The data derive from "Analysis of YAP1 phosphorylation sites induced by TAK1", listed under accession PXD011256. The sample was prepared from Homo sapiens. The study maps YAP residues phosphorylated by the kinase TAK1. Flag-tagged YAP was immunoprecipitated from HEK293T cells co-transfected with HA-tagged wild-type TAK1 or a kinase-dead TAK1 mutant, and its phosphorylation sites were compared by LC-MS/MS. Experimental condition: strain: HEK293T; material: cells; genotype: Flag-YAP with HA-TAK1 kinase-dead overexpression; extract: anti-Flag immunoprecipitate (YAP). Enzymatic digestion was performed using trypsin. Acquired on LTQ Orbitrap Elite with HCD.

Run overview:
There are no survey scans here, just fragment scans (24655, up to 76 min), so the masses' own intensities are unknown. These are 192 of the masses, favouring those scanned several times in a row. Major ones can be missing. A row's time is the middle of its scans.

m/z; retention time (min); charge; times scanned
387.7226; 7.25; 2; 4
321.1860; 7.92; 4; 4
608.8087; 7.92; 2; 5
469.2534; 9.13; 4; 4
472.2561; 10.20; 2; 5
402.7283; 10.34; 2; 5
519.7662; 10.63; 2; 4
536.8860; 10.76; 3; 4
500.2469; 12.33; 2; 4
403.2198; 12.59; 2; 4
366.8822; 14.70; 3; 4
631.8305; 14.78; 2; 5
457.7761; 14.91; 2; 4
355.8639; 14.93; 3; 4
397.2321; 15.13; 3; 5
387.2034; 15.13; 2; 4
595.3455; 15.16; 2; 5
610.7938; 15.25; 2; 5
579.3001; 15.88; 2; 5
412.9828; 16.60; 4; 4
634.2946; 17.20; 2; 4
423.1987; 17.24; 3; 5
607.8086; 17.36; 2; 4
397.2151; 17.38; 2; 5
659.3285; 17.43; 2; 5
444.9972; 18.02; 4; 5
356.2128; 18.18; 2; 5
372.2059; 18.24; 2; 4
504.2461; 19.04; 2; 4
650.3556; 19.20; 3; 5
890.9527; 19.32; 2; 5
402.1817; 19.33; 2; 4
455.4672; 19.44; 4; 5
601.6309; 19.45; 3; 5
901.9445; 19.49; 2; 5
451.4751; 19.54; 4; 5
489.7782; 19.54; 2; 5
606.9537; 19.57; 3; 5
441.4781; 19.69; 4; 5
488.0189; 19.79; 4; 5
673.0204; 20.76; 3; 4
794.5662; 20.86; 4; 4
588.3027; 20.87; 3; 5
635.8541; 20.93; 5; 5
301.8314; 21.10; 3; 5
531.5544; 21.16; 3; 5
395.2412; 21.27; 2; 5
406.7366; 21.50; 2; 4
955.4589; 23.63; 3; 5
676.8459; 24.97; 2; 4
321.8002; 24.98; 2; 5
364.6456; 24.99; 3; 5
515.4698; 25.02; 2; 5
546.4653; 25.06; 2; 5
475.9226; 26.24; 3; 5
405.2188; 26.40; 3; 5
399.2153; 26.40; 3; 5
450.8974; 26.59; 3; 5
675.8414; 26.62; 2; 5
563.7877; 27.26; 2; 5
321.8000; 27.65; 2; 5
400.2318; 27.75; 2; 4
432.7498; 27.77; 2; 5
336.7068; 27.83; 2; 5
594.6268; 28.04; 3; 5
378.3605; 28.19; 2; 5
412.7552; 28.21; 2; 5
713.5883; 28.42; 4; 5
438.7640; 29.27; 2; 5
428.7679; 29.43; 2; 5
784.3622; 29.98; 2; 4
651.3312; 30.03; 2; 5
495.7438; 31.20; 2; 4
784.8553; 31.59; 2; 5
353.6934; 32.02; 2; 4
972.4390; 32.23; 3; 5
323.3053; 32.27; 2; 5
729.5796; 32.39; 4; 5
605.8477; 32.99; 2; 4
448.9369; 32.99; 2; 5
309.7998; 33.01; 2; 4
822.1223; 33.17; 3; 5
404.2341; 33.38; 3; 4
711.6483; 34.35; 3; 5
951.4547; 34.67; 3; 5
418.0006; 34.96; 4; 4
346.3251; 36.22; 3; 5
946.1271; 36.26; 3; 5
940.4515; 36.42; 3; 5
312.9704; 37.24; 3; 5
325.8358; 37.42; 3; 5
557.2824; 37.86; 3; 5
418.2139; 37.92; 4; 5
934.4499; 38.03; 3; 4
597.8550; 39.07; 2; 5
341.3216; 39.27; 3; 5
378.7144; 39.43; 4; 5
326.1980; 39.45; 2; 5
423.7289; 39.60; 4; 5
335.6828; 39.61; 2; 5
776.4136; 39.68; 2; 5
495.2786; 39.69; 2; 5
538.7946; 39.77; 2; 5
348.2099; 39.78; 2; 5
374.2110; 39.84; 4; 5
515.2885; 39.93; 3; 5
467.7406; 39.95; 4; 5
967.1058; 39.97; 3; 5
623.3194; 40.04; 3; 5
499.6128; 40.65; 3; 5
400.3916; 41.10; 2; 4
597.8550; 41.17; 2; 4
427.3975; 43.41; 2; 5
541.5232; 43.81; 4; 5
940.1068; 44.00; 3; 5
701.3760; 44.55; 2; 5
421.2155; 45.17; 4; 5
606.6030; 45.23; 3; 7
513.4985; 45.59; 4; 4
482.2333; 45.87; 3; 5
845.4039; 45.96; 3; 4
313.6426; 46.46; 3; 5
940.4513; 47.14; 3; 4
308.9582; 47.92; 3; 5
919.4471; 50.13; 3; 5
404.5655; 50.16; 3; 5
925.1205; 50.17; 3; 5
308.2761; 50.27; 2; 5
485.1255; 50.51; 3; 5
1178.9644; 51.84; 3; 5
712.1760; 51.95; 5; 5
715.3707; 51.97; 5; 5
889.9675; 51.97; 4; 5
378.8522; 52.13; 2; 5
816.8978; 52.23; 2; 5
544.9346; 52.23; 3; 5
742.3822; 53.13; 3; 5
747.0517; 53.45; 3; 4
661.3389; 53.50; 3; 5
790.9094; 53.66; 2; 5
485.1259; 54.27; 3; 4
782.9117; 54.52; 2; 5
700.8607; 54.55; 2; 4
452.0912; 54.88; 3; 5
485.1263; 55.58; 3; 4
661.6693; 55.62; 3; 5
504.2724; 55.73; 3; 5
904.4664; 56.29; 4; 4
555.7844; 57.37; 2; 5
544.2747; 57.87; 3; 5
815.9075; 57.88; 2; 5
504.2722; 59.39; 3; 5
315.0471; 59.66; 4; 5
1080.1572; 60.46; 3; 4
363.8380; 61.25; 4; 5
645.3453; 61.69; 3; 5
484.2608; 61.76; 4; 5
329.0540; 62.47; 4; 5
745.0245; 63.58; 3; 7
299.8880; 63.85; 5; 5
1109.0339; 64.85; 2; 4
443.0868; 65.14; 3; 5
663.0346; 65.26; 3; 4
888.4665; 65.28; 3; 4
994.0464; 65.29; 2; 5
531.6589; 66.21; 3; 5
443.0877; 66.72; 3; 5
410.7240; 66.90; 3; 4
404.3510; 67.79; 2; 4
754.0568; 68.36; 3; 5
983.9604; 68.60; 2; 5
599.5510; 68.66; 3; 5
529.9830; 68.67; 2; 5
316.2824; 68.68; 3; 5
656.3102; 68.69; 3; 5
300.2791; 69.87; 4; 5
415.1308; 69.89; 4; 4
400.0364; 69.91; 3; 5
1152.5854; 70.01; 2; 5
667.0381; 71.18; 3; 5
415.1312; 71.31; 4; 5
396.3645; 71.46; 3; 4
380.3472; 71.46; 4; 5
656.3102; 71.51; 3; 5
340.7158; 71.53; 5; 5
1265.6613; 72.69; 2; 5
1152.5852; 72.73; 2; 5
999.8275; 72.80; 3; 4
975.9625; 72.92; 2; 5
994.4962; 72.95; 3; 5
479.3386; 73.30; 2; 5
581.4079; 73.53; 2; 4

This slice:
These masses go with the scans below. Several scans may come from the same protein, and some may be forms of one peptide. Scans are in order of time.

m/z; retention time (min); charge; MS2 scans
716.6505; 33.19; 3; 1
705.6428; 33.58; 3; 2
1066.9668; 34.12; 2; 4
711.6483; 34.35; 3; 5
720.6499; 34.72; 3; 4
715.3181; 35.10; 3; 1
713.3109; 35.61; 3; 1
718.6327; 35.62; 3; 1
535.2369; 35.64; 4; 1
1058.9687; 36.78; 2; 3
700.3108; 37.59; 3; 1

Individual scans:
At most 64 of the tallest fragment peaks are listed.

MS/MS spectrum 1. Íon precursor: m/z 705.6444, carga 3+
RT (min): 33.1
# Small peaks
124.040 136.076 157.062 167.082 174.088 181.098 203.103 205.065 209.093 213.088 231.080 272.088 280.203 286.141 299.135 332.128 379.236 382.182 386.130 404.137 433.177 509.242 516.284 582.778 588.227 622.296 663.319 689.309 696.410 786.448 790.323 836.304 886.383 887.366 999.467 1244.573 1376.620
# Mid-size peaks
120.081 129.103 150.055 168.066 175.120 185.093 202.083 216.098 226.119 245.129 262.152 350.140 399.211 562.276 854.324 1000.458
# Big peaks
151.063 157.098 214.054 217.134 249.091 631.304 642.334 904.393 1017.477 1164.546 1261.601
Best candidate: TM[Oxidation]TTNSSDPFLN[Ammonia-loss]SGTYHSR
Probability: 70%
From: Transcriptional coactivator YAP1 (YAP1, P46937), if the peptide is right
Marked peaks: y1 175.120, y2 262.152, y3 399.211, y4 562.276, y5 663.319, y8 904.393, y9 1017.477, y9(2+) 509.242, y10 1164.546, y10(2+) 582.778, y11 1261.601, y11(2+) 631.304, y12 1376.620, b2 249.091, b3 350.140, b8 854.324, y3-NH3 382.182, y8-H2O 886.383, y8-NH3 887.366, y9-H2O 999.467, y9-NH3 1000.458, y11-NH3 1244.573, y11-H2O(2+) 622.296, b2-CH4SO 185.093, b2-H2O 231.080, b3-CH4SO 286.141, b3-H2O 332.128, b4-H2O 433.177, b8-CH4SO 790.323, b8-H2O 836.304, NS-CO internal 174.088, NS internal 202.083, TT internal 203.103, DP internal 213.088, TN internal 216.098, PF-CO internal 217.134, PF internal 245.129, imm. F 120.081, imm. Y 136.076

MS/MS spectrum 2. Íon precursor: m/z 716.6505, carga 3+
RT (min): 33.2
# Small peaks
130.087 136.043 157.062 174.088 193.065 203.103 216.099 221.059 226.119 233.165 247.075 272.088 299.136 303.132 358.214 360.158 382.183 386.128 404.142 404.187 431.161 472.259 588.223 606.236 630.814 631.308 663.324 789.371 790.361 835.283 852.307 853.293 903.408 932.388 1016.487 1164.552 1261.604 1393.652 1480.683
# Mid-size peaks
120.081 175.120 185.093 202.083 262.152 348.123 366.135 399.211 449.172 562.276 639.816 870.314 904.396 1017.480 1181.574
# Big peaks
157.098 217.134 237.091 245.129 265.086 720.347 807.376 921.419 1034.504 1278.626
Best candidate: TM[Dioxidation]TTNSSDPFLNSGTYHSR
Probability: 90%
From: Transcriptional coactivator YAP1 (YAP1, P46937)
Marked peaks: y1 175.120, y2 262.152, y3 399.211, y4 562.276, y5 663.324, y6 720.347, y7 807.376, y7(2+) 404.187, y8 921.419, y9 1034.504, y10 1181.574, y11 1278.626, y11(2+) 639.816, y12 1393.652, y13 1480.683, b2 265.086, b3 366.135, b8 870.314, y3-NH3 382.183, y7-H2O 789.371, y8-H2O 903.408, y8-NH3 904.396, y9-H2O 1016.487, y9-NH3 1017.480, y10-NH3 1164.552, y11-NH3 1261.604, y11-H2O(2+) 630.814, y11-NH3(2+) 631.308, b2-H2O 247.075, b3-H2O 348.123, b4-H2O 449.172, b8-H2O 852.307, b8-NH3 853.293, a2 237.091, NS-CO internal 174.088, TT-H2O internal 185.093, NS internal 202.083, TT internal 203.103, TN internal 216.099, PF-CO internal 217.134, PF internal 245.129, TNS internal 303.132, PFL internal 358.214, DPF internal 360.158, NSSD internal 404.142, PFLN internal 472.259, imm. F 120.081

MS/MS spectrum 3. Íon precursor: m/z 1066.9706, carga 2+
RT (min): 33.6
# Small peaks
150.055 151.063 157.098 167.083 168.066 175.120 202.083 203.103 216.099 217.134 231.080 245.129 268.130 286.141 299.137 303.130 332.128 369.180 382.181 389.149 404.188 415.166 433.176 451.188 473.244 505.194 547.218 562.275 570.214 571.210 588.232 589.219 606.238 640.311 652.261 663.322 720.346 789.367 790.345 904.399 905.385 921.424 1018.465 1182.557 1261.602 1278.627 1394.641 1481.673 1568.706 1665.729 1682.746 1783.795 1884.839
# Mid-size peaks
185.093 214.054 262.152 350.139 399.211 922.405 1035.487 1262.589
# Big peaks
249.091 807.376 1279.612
Compared with scan 2, the neutral mass is about 15.00 Da lighter. Recurring here: that scan's y1, y2, y3, y4, y5, y6 and y7.
Best candidate: TM[Oxidation]TTNSSDPFLN[Deamidated]SGTYHSR
Probability: 99%
From: Transcriptional coactivator YAP1 (YAP1, P46937)
Marked peaks: y1 175.120, y2 262.152, y3 399.211, y4 562.275, y5 663.322, y6 720.346, y7 807.376, y8 922.405, y9 1035.487, y10 1182.557, y11 1279.612, y11(2+) 640.311, y12 1394.641, y13 1481.673, y14 1568.706, y15 1682.746, y16 1783.795, y17 1884.839, b2 249.091, b3 350.139, b4 451.188, b6 652.261, y2-NH3 245.129, y3-NH3 382.181, y7-H2O 789.367, y7-NH3 790.345, y8-H2O 904.399, y8-NH3 905.385, y9-NH3 1018.465, y11-H2O 1261.602, y11-NH3 1262.589, y15-NH3 1665.729, b2-CH4SO 185.093, b2-H2O 231.080, b3-CH4SO 286.141, b3-H2O 332.128, b4-H2O 433.176, b5-H2O 547.218, NS internal 202.083, TT internal 203.103, TN internal 216.099, TNS internal 303.130, DPFL internal 473.244

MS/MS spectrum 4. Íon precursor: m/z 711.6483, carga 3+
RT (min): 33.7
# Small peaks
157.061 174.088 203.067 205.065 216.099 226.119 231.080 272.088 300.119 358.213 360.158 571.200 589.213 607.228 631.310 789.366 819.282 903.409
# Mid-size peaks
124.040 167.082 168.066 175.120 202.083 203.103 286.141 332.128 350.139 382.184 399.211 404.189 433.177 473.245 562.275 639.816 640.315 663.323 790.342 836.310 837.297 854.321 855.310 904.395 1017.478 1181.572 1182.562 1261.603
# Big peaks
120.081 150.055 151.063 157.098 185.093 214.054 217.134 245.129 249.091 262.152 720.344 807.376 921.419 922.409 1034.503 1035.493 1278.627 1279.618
Same neutral mass as scan 3, at another charge and at about the same time. A modification may sit on another residue here, which would move the fragments between the two sites. Shared peaks include scan 3's b3, y1, y2, y3, y4, y5, y6 and y7.
Best candidate: TM[Oxidation]TTN[Deamidated]SSDPFLNSGTYHSR
Probability: 75%
Alternative assignments: TM[Oxidation]TTNSSDPFLNSGTYHSR isolated at M+1 (confidence 15%)
From: Transcriptional coactivator YAP1 (YAP1, P46937)
Marked peaks (first sequence): y1 175.120, y2 262.152, y3 399.211, y4 562.275, y5 663.323, y6 720.344, y7 807.376, y7(2+) 404.189, y8 921.419, y9 1034.503, y10 1181.572, y11 1278.627, y11(2+) 639.816, b2 249.091, b3 350.139, b8 855.310, y3-NH3 382.184, y7-H2O 789.366, y7-NH3 790.342, y8-H2O 903.409, y8-NH3 904.395, y9-NH3 1017.478, y11-NH3 1261.603, y11-NH3(2+) 631.310, b2-CH4SO 185.093, b2-H2O 231.080, b3-CH4SO 286.141, b3-H2O 332.128, b4-H2O 433.177, b8-H2O 837.297, NS-CO internal 174.088, NS internal 202.083, N[Deamidated]S internal 203.067, TT internal 203.103, PF-CO internal 217.134, PF internal 245.129, SDP internal 300.119, PFL internal 358.213, DPF internal 360.158, DPFL internal 473.245, imm. F 120.081, y11(2+)+i 640.315

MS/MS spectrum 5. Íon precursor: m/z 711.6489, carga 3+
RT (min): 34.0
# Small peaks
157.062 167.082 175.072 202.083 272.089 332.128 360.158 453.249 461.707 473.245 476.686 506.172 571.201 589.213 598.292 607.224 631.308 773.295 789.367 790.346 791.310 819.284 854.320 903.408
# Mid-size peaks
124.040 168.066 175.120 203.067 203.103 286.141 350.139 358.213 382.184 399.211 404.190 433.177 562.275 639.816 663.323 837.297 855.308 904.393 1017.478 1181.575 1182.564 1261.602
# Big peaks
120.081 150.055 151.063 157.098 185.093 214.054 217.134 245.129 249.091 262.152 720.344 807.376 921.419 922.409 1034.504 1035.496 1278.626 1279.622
The same neutral mass as scan 3, at another charge and at about the same time. A modification may sit on another residue here, which would move the fragments between the two sites. Recurring here: that scan's b3, y1, y2, y3, y4, y5, y6 and y7.
Best candidate: TM[Oxidation]TTN[Deamidated]SSDPFLNSGTYHSR
Probability: 85%
Alternative assignments: TM[Oxidation]TTNSSDPFLNSGTYHSR isolated at M+1 (confidence 5%)
From: Transcriptional coactivator YAP1 (YAP1, P46937)
Marked peaks (first sequence): y1 175.120, y2 262.152, y3 399.211, y4 562.275, y5 663.323, y6 720.344, y7 807.376, y7(2+) 404.190, y8 921.419, y9 1034.504, y10 1181.575, y11 1278.626, y11(2+) 639.816, b2 249.091, b3 350.139, b8 855.308, y3-NH3 382.184, y7-H2O 789.367, y7-NH3 790.346, y8-H2O 903.408, y8-NH3 904.393, y9-NH3 1017.478, y11-NH3 1261.602, y11-NH3(2+) 631.308, b2-CH4SO 185.093, b3-CH4SO 286.141, b3-H2O 332.128, b4-H2O 433.177, b8-CH4SO 791.310, b8-H2O 837.297, SS-H2O internal 157.062, SS internal 175.072, NS internal 202.083, N[Deamidated]S internal 203.067, TT internal 203.103, PF-CO internal 217.134, PF internal 245.129, PFL internal 358.213, DPF internal 360.158, imm. F 120.081, y11+i 1279.622

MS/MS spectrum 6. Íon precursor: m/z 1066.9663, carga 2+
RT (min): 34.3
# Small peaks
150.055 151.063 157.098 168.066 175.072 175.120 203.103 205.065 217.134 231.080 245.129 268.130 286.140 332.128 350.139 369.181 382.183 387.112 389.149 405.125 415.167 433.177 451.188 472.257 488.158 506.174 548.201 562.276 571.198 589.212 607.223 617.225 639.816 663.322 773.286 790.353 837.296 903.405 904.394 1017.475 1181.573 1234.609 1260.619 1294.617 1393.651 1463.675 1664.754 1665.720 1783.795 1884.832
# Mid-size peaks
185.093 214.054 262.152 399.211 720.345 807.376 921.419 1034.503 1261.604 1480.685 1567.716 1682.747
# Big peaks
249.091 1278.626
The same neutral mass as scan 5, at another charge and at about the same time. The peaks in common include scan 5's y5, y6, y7, y8, y9, y10, y11 and y11(2+).
Best candidate: TM[Oxidation]TTN[Deamidated]SSDPFLNSGTYHSR
Probability: 99%
From: Transcriptional coactivator YAP1 (YAP1, P46937)
Marked peaks: y1 175.120, y2 262.152, y3 399.211, y4 562.276, y5 663.322, y6 720.345, y7 807.376, y8 921.419, y9 1034.503, y10 1181.573, y11 1278.626, y11(2+) 639.816, y12 1393.651, y13 1480.685, y14 1567.716, y15 1682.747, y16 1783.795, y17 1884.832, b2 249.091, b3 350.139, b4 451.188, y3-NH3 382.183, y7-NH3 790.353, y8-H2O 903.405, y8-NH3 904.394, y9-NH3 1017.475, y11-H2O 1260.619, y11-NH3 1261.604, y15-NH3 1665.720, b2-CH4SO 185.093, b2-H2O 231.080, b3-CH4SO 286.140, b3-H2O 332.128, b4-H2O 433.177, b5-H2O 548.201, b8-H2O 837.296, SS internal 175.072, TT internal 203.103, PF-CO internal 217.134, PF internal 245.129, N[Deamidated]SSD internal 405.125, PFLN internal 472.257

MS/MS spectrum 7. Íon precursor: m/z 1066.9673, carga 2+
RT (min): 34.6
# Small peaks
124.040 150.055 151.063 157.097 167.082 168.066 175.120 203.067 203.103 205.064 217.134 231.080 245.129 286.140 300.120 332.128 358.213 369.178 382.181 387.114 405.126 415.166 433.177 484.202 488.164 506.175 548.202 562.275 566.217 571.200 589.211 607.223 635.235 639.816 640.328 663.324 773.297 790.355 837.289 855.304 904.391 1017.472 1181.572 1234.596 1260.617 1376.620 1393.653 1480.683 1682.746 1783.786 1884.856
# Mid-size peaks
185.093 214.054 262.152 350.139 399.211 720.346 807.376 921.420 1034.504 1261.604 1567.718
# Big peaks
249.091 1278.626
Same precursor as scan 6 and at about the same time. Shared peaks include scan 6's y11, y11(2+), y12, y13, y14, y15, y16 and y17.
Best candidate: TM[Oxidation]TTN[Deamidated]SSDPFLNSGTYHSR
Probability: 99%
From: Transcriptional coactivator YAP1 (YAP1, P46937)
Marked peaks: y1 175.120, y2 262.152, y3 399.211, y4 562.275, y5 663.324, y6 720.346, y7 807.376, y8 921.420, y9 1034.504, y10 1181.572, y11 1278.626, y11(2+) 639.816, y12 1393.653, y13 1480.683, y14 1567.718, y15 1682.746, y16 1783.786, y17 1884.856, b2 249.091, b3 350.139, b5 566.217, b8 855.304, y3-NH3 382.181, y7-NH3 790.355, y8-NH3 904.391, y9-NH3 1017.472, y11-H2O 1260.617, y11-NH3 1261.604, y12-NH3 1376.620, b2-CH4SO 185.093, b2-H2O 231.080, b3-CH4SO 286.140, b3-H2O 332.128, b4-H2O 433.177, b5-H2O 548.202, b6-H2O 635.235, b8-H2O 837.289, N[Deamidated]S internal 203.067, TT internal 203.103, PF-CO internal 217.134, PF internal 245.129, SDP internal 300.120, PFL internal 358.213, N[Deamidated]SSD internal 405.126

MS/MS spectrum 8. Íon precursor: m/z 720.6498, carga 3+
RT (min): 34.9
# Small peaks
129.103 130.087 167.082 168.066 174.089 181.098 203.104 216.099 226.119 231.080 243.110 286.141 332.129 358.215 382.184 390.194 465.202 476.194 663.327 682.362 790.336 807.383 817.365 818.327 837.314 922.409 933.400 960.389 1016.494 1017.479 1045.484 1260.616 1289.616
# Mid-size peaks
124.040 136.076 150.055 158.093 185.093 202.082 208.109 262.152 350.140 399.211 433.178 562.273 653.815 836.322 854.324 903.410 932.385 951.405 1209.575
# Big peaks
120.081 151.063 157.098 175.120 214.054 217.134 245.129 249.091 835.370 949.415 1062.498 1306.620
Relative to scan 3, the neutral mass is about 27.00 Da heavier. Shared peaks include that scan's b2, b3, y1, y2, y3, y4 and y5. Moved by the same mass, divided by the ion's charge: that scan's y8 to 949.415, y9 to 1062.498, y10 to 1209.575, y11 to 1306.620, y11(2+) to 653.815.
Best candidate: TM[Oxidation]TTNSSDPFLNS[Formyl]GTYHSR
Probability: 80%
Alternative assignments: TM[Oxidation]TTNSSDPFLNSGT[Formyl]YHSR (confidence 5%)
From: Transcriptional coactivator YAP1 (YAP1, P46937)
Marked peaks (first sequence): y1 175.120, y2 262.152, y3 399.211, y4 562.273, y5 663.327, y7 835.370, y8 949.415, y9 1062.498, y10 1209.575, y11 1306.620, y11(2+) 653.815, b2 249.091, b3 350.140, b8 854.324, y1-NH3 158.093, y3-NH3 382.184, y7-H2O 817.365, y8-NH3 932.385, y9-NH3 1045.484, b2-CH4SO 185.093, b2-H2O 231.080, b3-CH4SO 286.141, b3-H2O 332.129, b4-H2O 433.178, NS-CO internal 174.089, NS internal 202.082, TT internal 203.104, TN internal 216.099, PF-CO internal 217.134, PF internal 245.129, PFL internal 358.215, imm. F 120.081, imm. Y 136.076

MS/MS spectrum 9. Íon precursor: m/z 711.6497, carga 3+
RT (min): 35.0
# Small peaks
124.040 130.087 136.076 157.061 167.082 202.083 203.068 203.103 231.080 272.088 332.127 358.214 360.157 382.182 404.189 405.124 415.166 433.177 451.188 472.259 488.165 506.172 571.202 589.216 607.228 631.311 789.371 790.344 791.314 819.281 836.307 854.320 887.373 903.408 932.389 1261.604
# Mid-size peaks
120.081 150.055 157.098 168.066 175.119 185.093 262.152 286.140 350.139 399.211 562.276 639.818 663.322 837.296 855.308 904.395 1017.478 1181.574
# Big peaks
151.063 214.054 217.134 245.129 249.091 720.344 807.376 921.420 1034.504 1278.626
Best candidate: TM[Oxidation]TTNSSDPFLNSGTYHSR isolated at M+1
Probability: 55%
Alternative assignments: TM[Oxidation]TTN[Deamidated]SSDPFLNSGTYHSR (confidence 30%)
From: Transcriptional coactivator YAP1 (YAP1, P46937)
Marked peaks (first sequence): y1 175.119, y2 262.152, y3 399.211, y4 562.276, y5 663.322, y6 720.344, y7 807.376, y7(2+) 404.189, y8 921.420, y9 1034.504, y10 1181.574, y11 1278.626, y11(2+) 639.818, b2 249.091, b3 350.139, b4 451.188, b8 854.320, y3-NH3 382.182, y7-H2O 789.371, y7-NH3 790.344, y8-H2O 903.408, y8-NH3 904.395, y9-NH3 1017.478, y11-NH3 1261.604, b2-CH4SO 185.093, b2-H2O 231.080, b3-CH4SO 286.140, b3-H2O 332.127, b4-H2O 433.177, b8-H2O 836.307, b8-NH3 837.296, b9-CH4SO 887.373, NS internal 202.083, SD internal 203.068, TT internal 203.103, PF-CO internal 217.134, PF internal 245.129, PFL internal 358.214, DPF internal 360.157, PFLN internal 472.259, imm. F 120.081, imm. Y 136.076

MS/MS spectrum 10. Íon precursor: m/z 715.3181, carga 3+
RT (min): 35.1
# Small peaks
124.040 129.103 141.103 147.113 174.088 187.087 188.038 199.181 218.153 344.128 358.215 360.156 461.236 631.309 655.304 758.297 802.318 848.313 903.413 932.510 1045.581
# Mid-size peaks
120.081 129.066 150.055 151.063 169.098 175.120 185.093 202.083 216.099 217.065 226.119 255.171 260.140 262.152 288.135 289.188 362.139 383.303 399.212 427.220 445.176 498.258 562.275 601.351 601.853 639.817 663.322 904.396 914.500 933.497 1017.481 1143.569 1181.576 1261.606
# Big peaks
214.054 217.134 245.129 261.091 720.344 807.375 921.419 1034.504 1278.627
Compared with scan 2, the neutral mass is about 4.00 Da lighter. The peaks in common include that scan's y5, y6, y7, y8, y9, y10, y11 and y11(2+). Shifted by that mass: that scan's b2 to 261.091, b3 to 362.139.
Best candidate: [Formyl]-TMTTNSSDPFLNSGTYHSR
Probability: 85%
Alternative assignments: T[Formyl]MTTNSSDPFLNSGTYHSR (confidence 5%)
From: Transcriptional coactivator YAP1 (YAP1, P46937)
Marked peaks (first sequence): y1 175.120, y2 262.152, y3 399.212, y4 562.275, y5 663.322, y6 720.344, y7 807.375, y8 921.419, y9 1034.504, y10 1181.576, y11 1278.627, y11(2+) 639.817, b2 261.091, b3 362.139, y8-H2O 903.413, y8-NH3 904.396, y9-NH3 1017.481, y11-NH3 1261.606, y11-NH3(2+) 631.309, b3-H2O 344.128, b4-H2O 445.176, b8-H2O 848.313, NS-CO internal 174.088, NS internal 202.083, TN internal 216.099, PF-CO internal 217.134, PF internal 245.129, PFL internal 358.215, DPF internal 360.156, imm. F 120.081

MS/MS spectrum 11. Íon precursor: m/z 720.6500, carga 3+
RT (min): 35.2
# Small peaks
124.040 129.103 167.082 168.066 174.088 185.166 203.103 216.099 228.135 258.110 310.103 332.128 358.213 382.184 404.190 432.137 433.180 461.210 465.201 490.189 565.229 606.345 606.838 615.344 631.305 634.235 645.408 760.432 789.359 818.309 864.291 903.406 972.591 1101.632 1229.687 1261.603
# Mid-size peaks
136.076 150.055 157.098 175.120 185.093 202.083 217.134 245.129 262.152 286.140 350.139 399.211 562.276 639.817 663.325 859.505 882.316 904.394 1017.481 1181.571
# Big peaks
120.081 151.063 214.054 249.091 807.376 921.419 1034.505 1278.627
Best candidate: TM[Oxidation]TTNSS[Formyl]DPFLNSGTYHSR
Probability: 45%
Alternative assignments: TM[Oxidation]TTNS[Formyl]SDPFLNSGTYHSR (confidence 45%)
From: Transcriptional coactivator YAP1 (YAP1, P46937)
Marked peaks (first sequence): y1 175.120, y2 262.152, y3 399.211, y4 562.276, y5 663.325, y7 807.376, y7(2+) 404.190, y8 921.419, y8(2+) 461.210, y9 1034.505, y10 1181.571, y11 1278.627, y11(2+) 639.817, b2 249.091, b3 350.139, b5 565.229, b8 882.316, y3-NH3 382.184, y7-H2O 789.359, y8-H2O 903.406, y8-NH3 904.394, y9-NH3 1017.481, y11-NH3 1261.603, y11-NH3(2+) 631.305, b2-CH4SO 185.093, b3-CH4SO 286.140, b3-H2O 332.128, b4-H2O 433.180, NS-CO internal 174.088, NS internal 202.083, TT internal 203.103, TN internal 216.099, PF-CO internal 217.134, LN internal 228.135, PF internal 245.129, PFL internal 358.213, NSS[Formyl]D internal 432.137, imm. F 120.081, imm. Y 136.076

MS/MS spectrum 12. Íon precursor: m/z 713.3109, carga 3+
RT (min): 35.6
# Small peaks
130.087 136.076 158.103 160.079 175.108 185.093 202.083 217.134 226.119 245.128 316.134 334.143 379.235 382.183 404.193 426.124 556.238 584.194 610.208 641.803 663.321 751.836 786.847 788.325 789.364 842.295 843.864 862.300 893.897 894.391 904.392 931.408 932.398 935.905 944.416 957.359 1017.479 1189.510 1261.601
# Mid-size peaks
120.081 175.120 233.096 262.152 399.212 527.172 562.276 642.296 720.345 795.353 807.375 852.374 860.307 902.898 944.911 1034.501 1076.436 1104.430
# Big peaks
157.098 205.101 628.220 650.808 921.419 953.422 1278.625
Against scan 10, this peptide measures about 6.02 Da lighter. Recurring here: that scan's y3, y4, y5, y6, y7, y8, y9 and y11.
Best candidate: TMTTNSSDPFLNSGTYHSR + a sodium ion in place of a proton (+21.982 Da) (site open)
Probability: 90%
From: Transcriptional coactivator YAP1 (YAP1, P46937)
Marked peaks: y1 175.120, y2 262.152, y3 399.212, y4 562.276, y5 663.321, y6 720.345, y7 807.375, y7(2+) 404.193, y8 921.419, y9 1034.501, y11 1278.625, y13(2+) 751.836, y14(2+) 795.353, y15(2+) 852.374, y16(2+) 902.898, y17(2+) 953.422, b2 233.096, b3 334.143, b8 860.307, b9 957.359, b10 1104.430, y2-NH3 245.128, y3-NH3 382.183, y7-H2O 789.364, y8-NH3 904.392, y9-NH3 1017.479, y11-NH3 1261.601, y14-NH3(2+) 786.847, y15-NH3(2+) 843.864, y16-H2O(2+) 893.897, y16-NH3(2+) 894.391, y17-H2O(2+) 944.416, y17-NH3(2+) 944.911, b3-H2O 316.134, b8-H2O 842.295, a2 205.101, a10 1076.436, NS internal 202.083, NSSD[Cation:Na] internal 426.124, imm. F 120.081, imm. Y 136.076

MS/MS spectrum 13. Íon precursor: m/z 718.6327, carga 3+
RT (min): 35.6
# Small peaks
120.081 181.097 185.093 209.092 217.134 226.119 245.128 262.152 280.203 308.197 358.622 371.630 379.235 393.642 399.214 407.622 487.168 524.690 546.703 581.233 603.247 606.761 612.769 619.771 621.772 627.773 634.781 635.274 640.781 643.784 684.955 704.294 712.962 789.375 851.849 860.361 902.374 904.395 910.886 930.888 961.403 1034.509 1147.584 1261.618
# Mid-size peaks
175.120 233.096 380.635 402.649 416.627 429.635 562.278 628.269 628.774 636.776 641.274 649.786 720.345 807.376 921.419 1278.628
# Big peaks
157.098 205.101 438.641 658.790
Compared with scan 2, the neutral mass is about 5.95 Da heavier. Recurring here: that scan's y2, y3, y4, y6, y7, y8, y9 and y11.
Best candidate: TMTTNSSDPFLNSGTYHSR with a calcium ion in place of two protons (+37.947 Da); the site is not settled
Probability: 90%
From: Transcriptional coactivator YAP1 (YAP1, P46937)
Marked peaks: y1 175.120, y2 262.152, y3 399.214, y4 562.278, y6 720.345, y7 807.376, y8 921.419, y9 1034.509, y11 1278.628, y15(2+) 860.361, y16(2+) 910.886, y17(2+) 961.403, y17(3+) 641.274, y18(3+) 684.955, b2 233.096, y2-NH3 245.128, y7-H2O 789.375, y8-NH3 904.395, y11-NH3 1261.618, y15-NH3(2+) 851.849, y16-NH3(2+) 902.374, a2 205.101, prec-NH3(3+) 712.962, imm. F 120.081

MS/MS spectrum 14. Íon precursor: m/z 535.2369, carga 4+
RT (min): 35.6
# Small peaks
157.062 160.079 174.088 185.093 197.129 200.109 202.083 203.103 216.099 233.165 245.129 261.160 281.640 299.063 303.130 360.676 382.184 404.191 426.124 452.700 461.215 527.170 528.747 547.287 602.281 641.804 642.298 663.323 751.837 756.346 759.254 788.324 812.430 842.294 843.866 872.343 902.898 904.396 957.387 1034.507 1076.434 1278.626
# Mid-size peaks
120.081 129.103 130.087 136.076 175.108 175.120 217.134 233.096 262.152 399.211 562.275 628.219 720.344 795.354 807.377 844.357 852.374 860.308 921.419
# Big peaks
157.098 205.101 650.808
The same neutral mass as scan 12, at another charge and at about the same time. Recurring here: that scan's y7(2+), y8, y9, y11, y13(2+), y14(2+), y15(2+) and y16(2+).
Best candidate: TMTTNSSDPFLNSGTYHSR + a sodium ion in place of a proton (+21.982 Da) (site open)
Probability: 90%
From: Transcriptional coactivator YAP1 (YAP1, P46937)
Marked peaks: y1 175.120, y2 262.152, y3 399.211, y3(2+) 200.109, y4 562.275, y4(2+) 281.640, y5 663.323, y6 720.344, y6(2+) 360.676, y7 807.377, y7(2+) 404.191, y8 921.419, y8(2+) 461.215, y9 1034.507, y11 1278.626, y13(2+) 751.837, y14(2+) 795.354, y15(2+) 852.374, y16(2+) 902.898, b2 233.096, b8 860.308, y3-NH3 382.184, y8-NH3 904.396, y8-NH3(2+) 452.700, y15-NH3(2+) 843.866, b8-H2O 842.294, a2 205.101, NS-CO internal 174.088, TT-CO internal 175.108, TT-H2O internal 185.093, NS internal 202.083, TT internal 203.103, TN internal 216.099, PF-CO internal 217.134, FL-CO internal 233.165, PF internal 245.129, FL internal 261.160, TNS internal 303.130, NSSD[Cation:Na] internal 426.124, imm. F 120.081, imm. Y 136.076

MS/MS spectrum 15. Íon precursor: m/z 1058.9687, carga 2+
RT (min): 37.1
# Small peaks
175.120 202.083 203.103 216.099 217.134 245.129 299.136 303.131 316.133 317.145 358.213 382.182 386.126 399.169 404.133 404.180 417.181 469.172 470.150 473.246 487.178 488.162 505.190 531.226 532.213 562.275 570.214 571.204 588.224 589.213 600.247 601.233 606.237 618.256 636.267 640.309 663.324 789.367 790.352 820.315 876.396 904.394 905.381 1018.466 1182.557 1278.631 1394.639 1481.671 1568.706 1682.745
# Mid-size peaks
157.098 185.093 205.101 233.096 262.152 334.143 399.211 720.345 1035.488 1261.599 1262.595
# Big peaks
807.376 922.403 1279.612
Compared with scan 6, this peptide measures about 16.00 Da lighter. Shared peaks include that scan's y1, y2, y3, y4, y5, y6, y7 and y15. Moved by the same mass: that scan's b2 to 233.096, b3 to 334.143.
Best candidate: TMTTNSSDPFLN[Deamidated]SGTYHSR
Probability: 99%
From: Transcriptional coactivator YAP1 (YAP1, P46937)
Marked peaks: y1 175.120, y2 262.152, y3 399.211, y4 562.275, y5 663.324, y6 720.345, y7 807.376, y8 922.403, y9 1035.488, y10 1182.557, y11 1279.612, y11(2+) 640.309, y12 1394.639, y13 1481.671, y14 1568.706, y15 1682.745, b2 233.096, b3 334.143, b6 636.267, y3-NH3 382.182, y7-H2O 789.367, y7-NH3 790.352, y8-H2O 904.394, y8-NH3 905.381, y9-NH3 1018.466, y11-H2O 1261.599, y11-NH3 1262.595, b3-H2O 316.133, b4-H2O 417.181, b5-H2O 531.226, b5-NH3 532.213, b6-H2O 618.256, b8-H2O 820.315, a2 205.101, TT-H2O internal 185.093, NS internal 202.083, TT internal 203.103, TN internal 216.099, PF-CO internal 217.134, PF internal 245.129, TTN-H2O internal 299.136, TNS internal 303.131, TTN internal 317.145, PFL internal 358.213, TTNS internal 404.180

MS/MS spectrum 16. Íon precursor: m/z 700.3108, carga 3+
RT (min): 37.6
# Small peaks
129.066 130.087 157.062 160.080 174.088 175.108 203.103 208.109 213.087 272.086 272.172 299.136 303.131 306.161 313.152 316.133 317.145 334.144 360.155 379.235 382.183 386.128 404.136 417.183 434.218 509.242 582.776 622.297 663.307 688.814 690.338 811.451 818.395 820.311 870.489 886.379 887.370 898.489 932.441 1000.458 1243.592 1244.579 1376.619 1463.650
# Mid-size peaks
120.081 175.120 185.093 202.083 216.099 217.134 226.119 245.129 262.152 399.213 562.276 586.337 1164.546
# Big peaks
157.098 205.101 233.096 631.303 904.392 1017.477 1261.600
Against scan 15, the neutral mass is about 18.01 Da lighter. The peaks in common include that scan's b2, b3, y1, y2, y3 and y4. Shifted by that mass, divided by the ion's charge: that scan's y8 to 904.392, y9 to 1017.477, y10 to 1164.546, y11 to 1261.600, y11(2+) to 631.303.
Best candidate: TMTTNSSDPFLN[Ammonia-loss]SGTYHSR
Probability: 70%
From: Transcriptional coactivator YAP1 (YAP1, P46937), if the peptide is right
Marked peaks: y1 175.120, y2 262.152, y3 399.213, y4 562.276, y8 904.392, y9 1017.477, y9(2+) 509.242, y10 1164.546, y10(2+) 582.776, y11 1261.600, y11(2+) 631.303, y12 1376.619, y12(2+) 688.814, y13 1463.650, b2 233.096, b3 334.144, y3-NH3 382.183, y8-H2O 886.379, y8-NH3 887.370, y9-NH3 1000.458, y11-H2O 1243.592, y11-NH3 1244.579, y11-H2O(2+) 622.297, b3-H2O 316.133, b4-H2O 417.183, b8-H2O 820.311, a2 205.101, NS-CO internal 174.088, TT-CO internal 175.108, DP-CO internal 185.093, NS internal 202.083, TT internal 203.103, DP internal 213.087, TN internal 216.099, PF-CO internal 217.134, PF internal 245.129, TTN-H2O internal 299.136, TNS internal 303.131, TTN internal 317.145, DPF internal 360.155, imm. F 120.081

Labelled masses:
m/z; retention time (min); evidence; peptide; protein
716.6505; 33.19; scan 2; TM[Dioxidation]TTNSSDPFLNSGTYHSR; YAP1
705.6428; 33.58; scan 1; TM[Oxidation]TTNSSDPFLN[Ammonia-loss]SGTYHSR (uncertain); YAP1, if the peptide is right
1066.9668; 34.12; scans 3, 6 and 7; TM[Oxidation]TTN[Deamidated]SSDPFLNSGTYHSR; YAP1
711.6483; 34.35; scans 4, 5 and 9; TM[Oxidation]TTN[Deamidated]SSDPFLNSGTYHSR; YAP1
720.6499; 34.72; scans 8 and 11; TM[Oxidation]TTNSSDPFLNS[Formyl]GTYHSR (site uncertain); YAP1
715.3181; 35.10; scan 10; [Formyl]-TMTTNSSDPFLNSGTYHSR (site uncertain); YAP1
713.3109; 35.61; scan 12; TMTTNSSDPFLNSGTYHSR with a sodium ion in place of a proton (+21.982 Da) (unlocalised); YAP1
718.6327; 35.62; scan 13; TMTTNSSDPFLNSGTYHSR, carrying a calcium ion in place of two protons (+37.947 Da) at an undetermined site; YAP1
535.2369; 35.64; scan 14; TMTTNSSDPFLNSGTYHSR + a sodium ion in place of a proton (+21.982 Da) (site open); YAP1
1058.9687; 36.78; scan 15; TMTTNSSDPFLN[Deamidated]SGTYHSR; YAP1
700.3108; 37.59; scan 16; TMTTNSSDPFLN[Ammonia-loss]SGTYHSR (uncertain); YAP1, if the peptide is right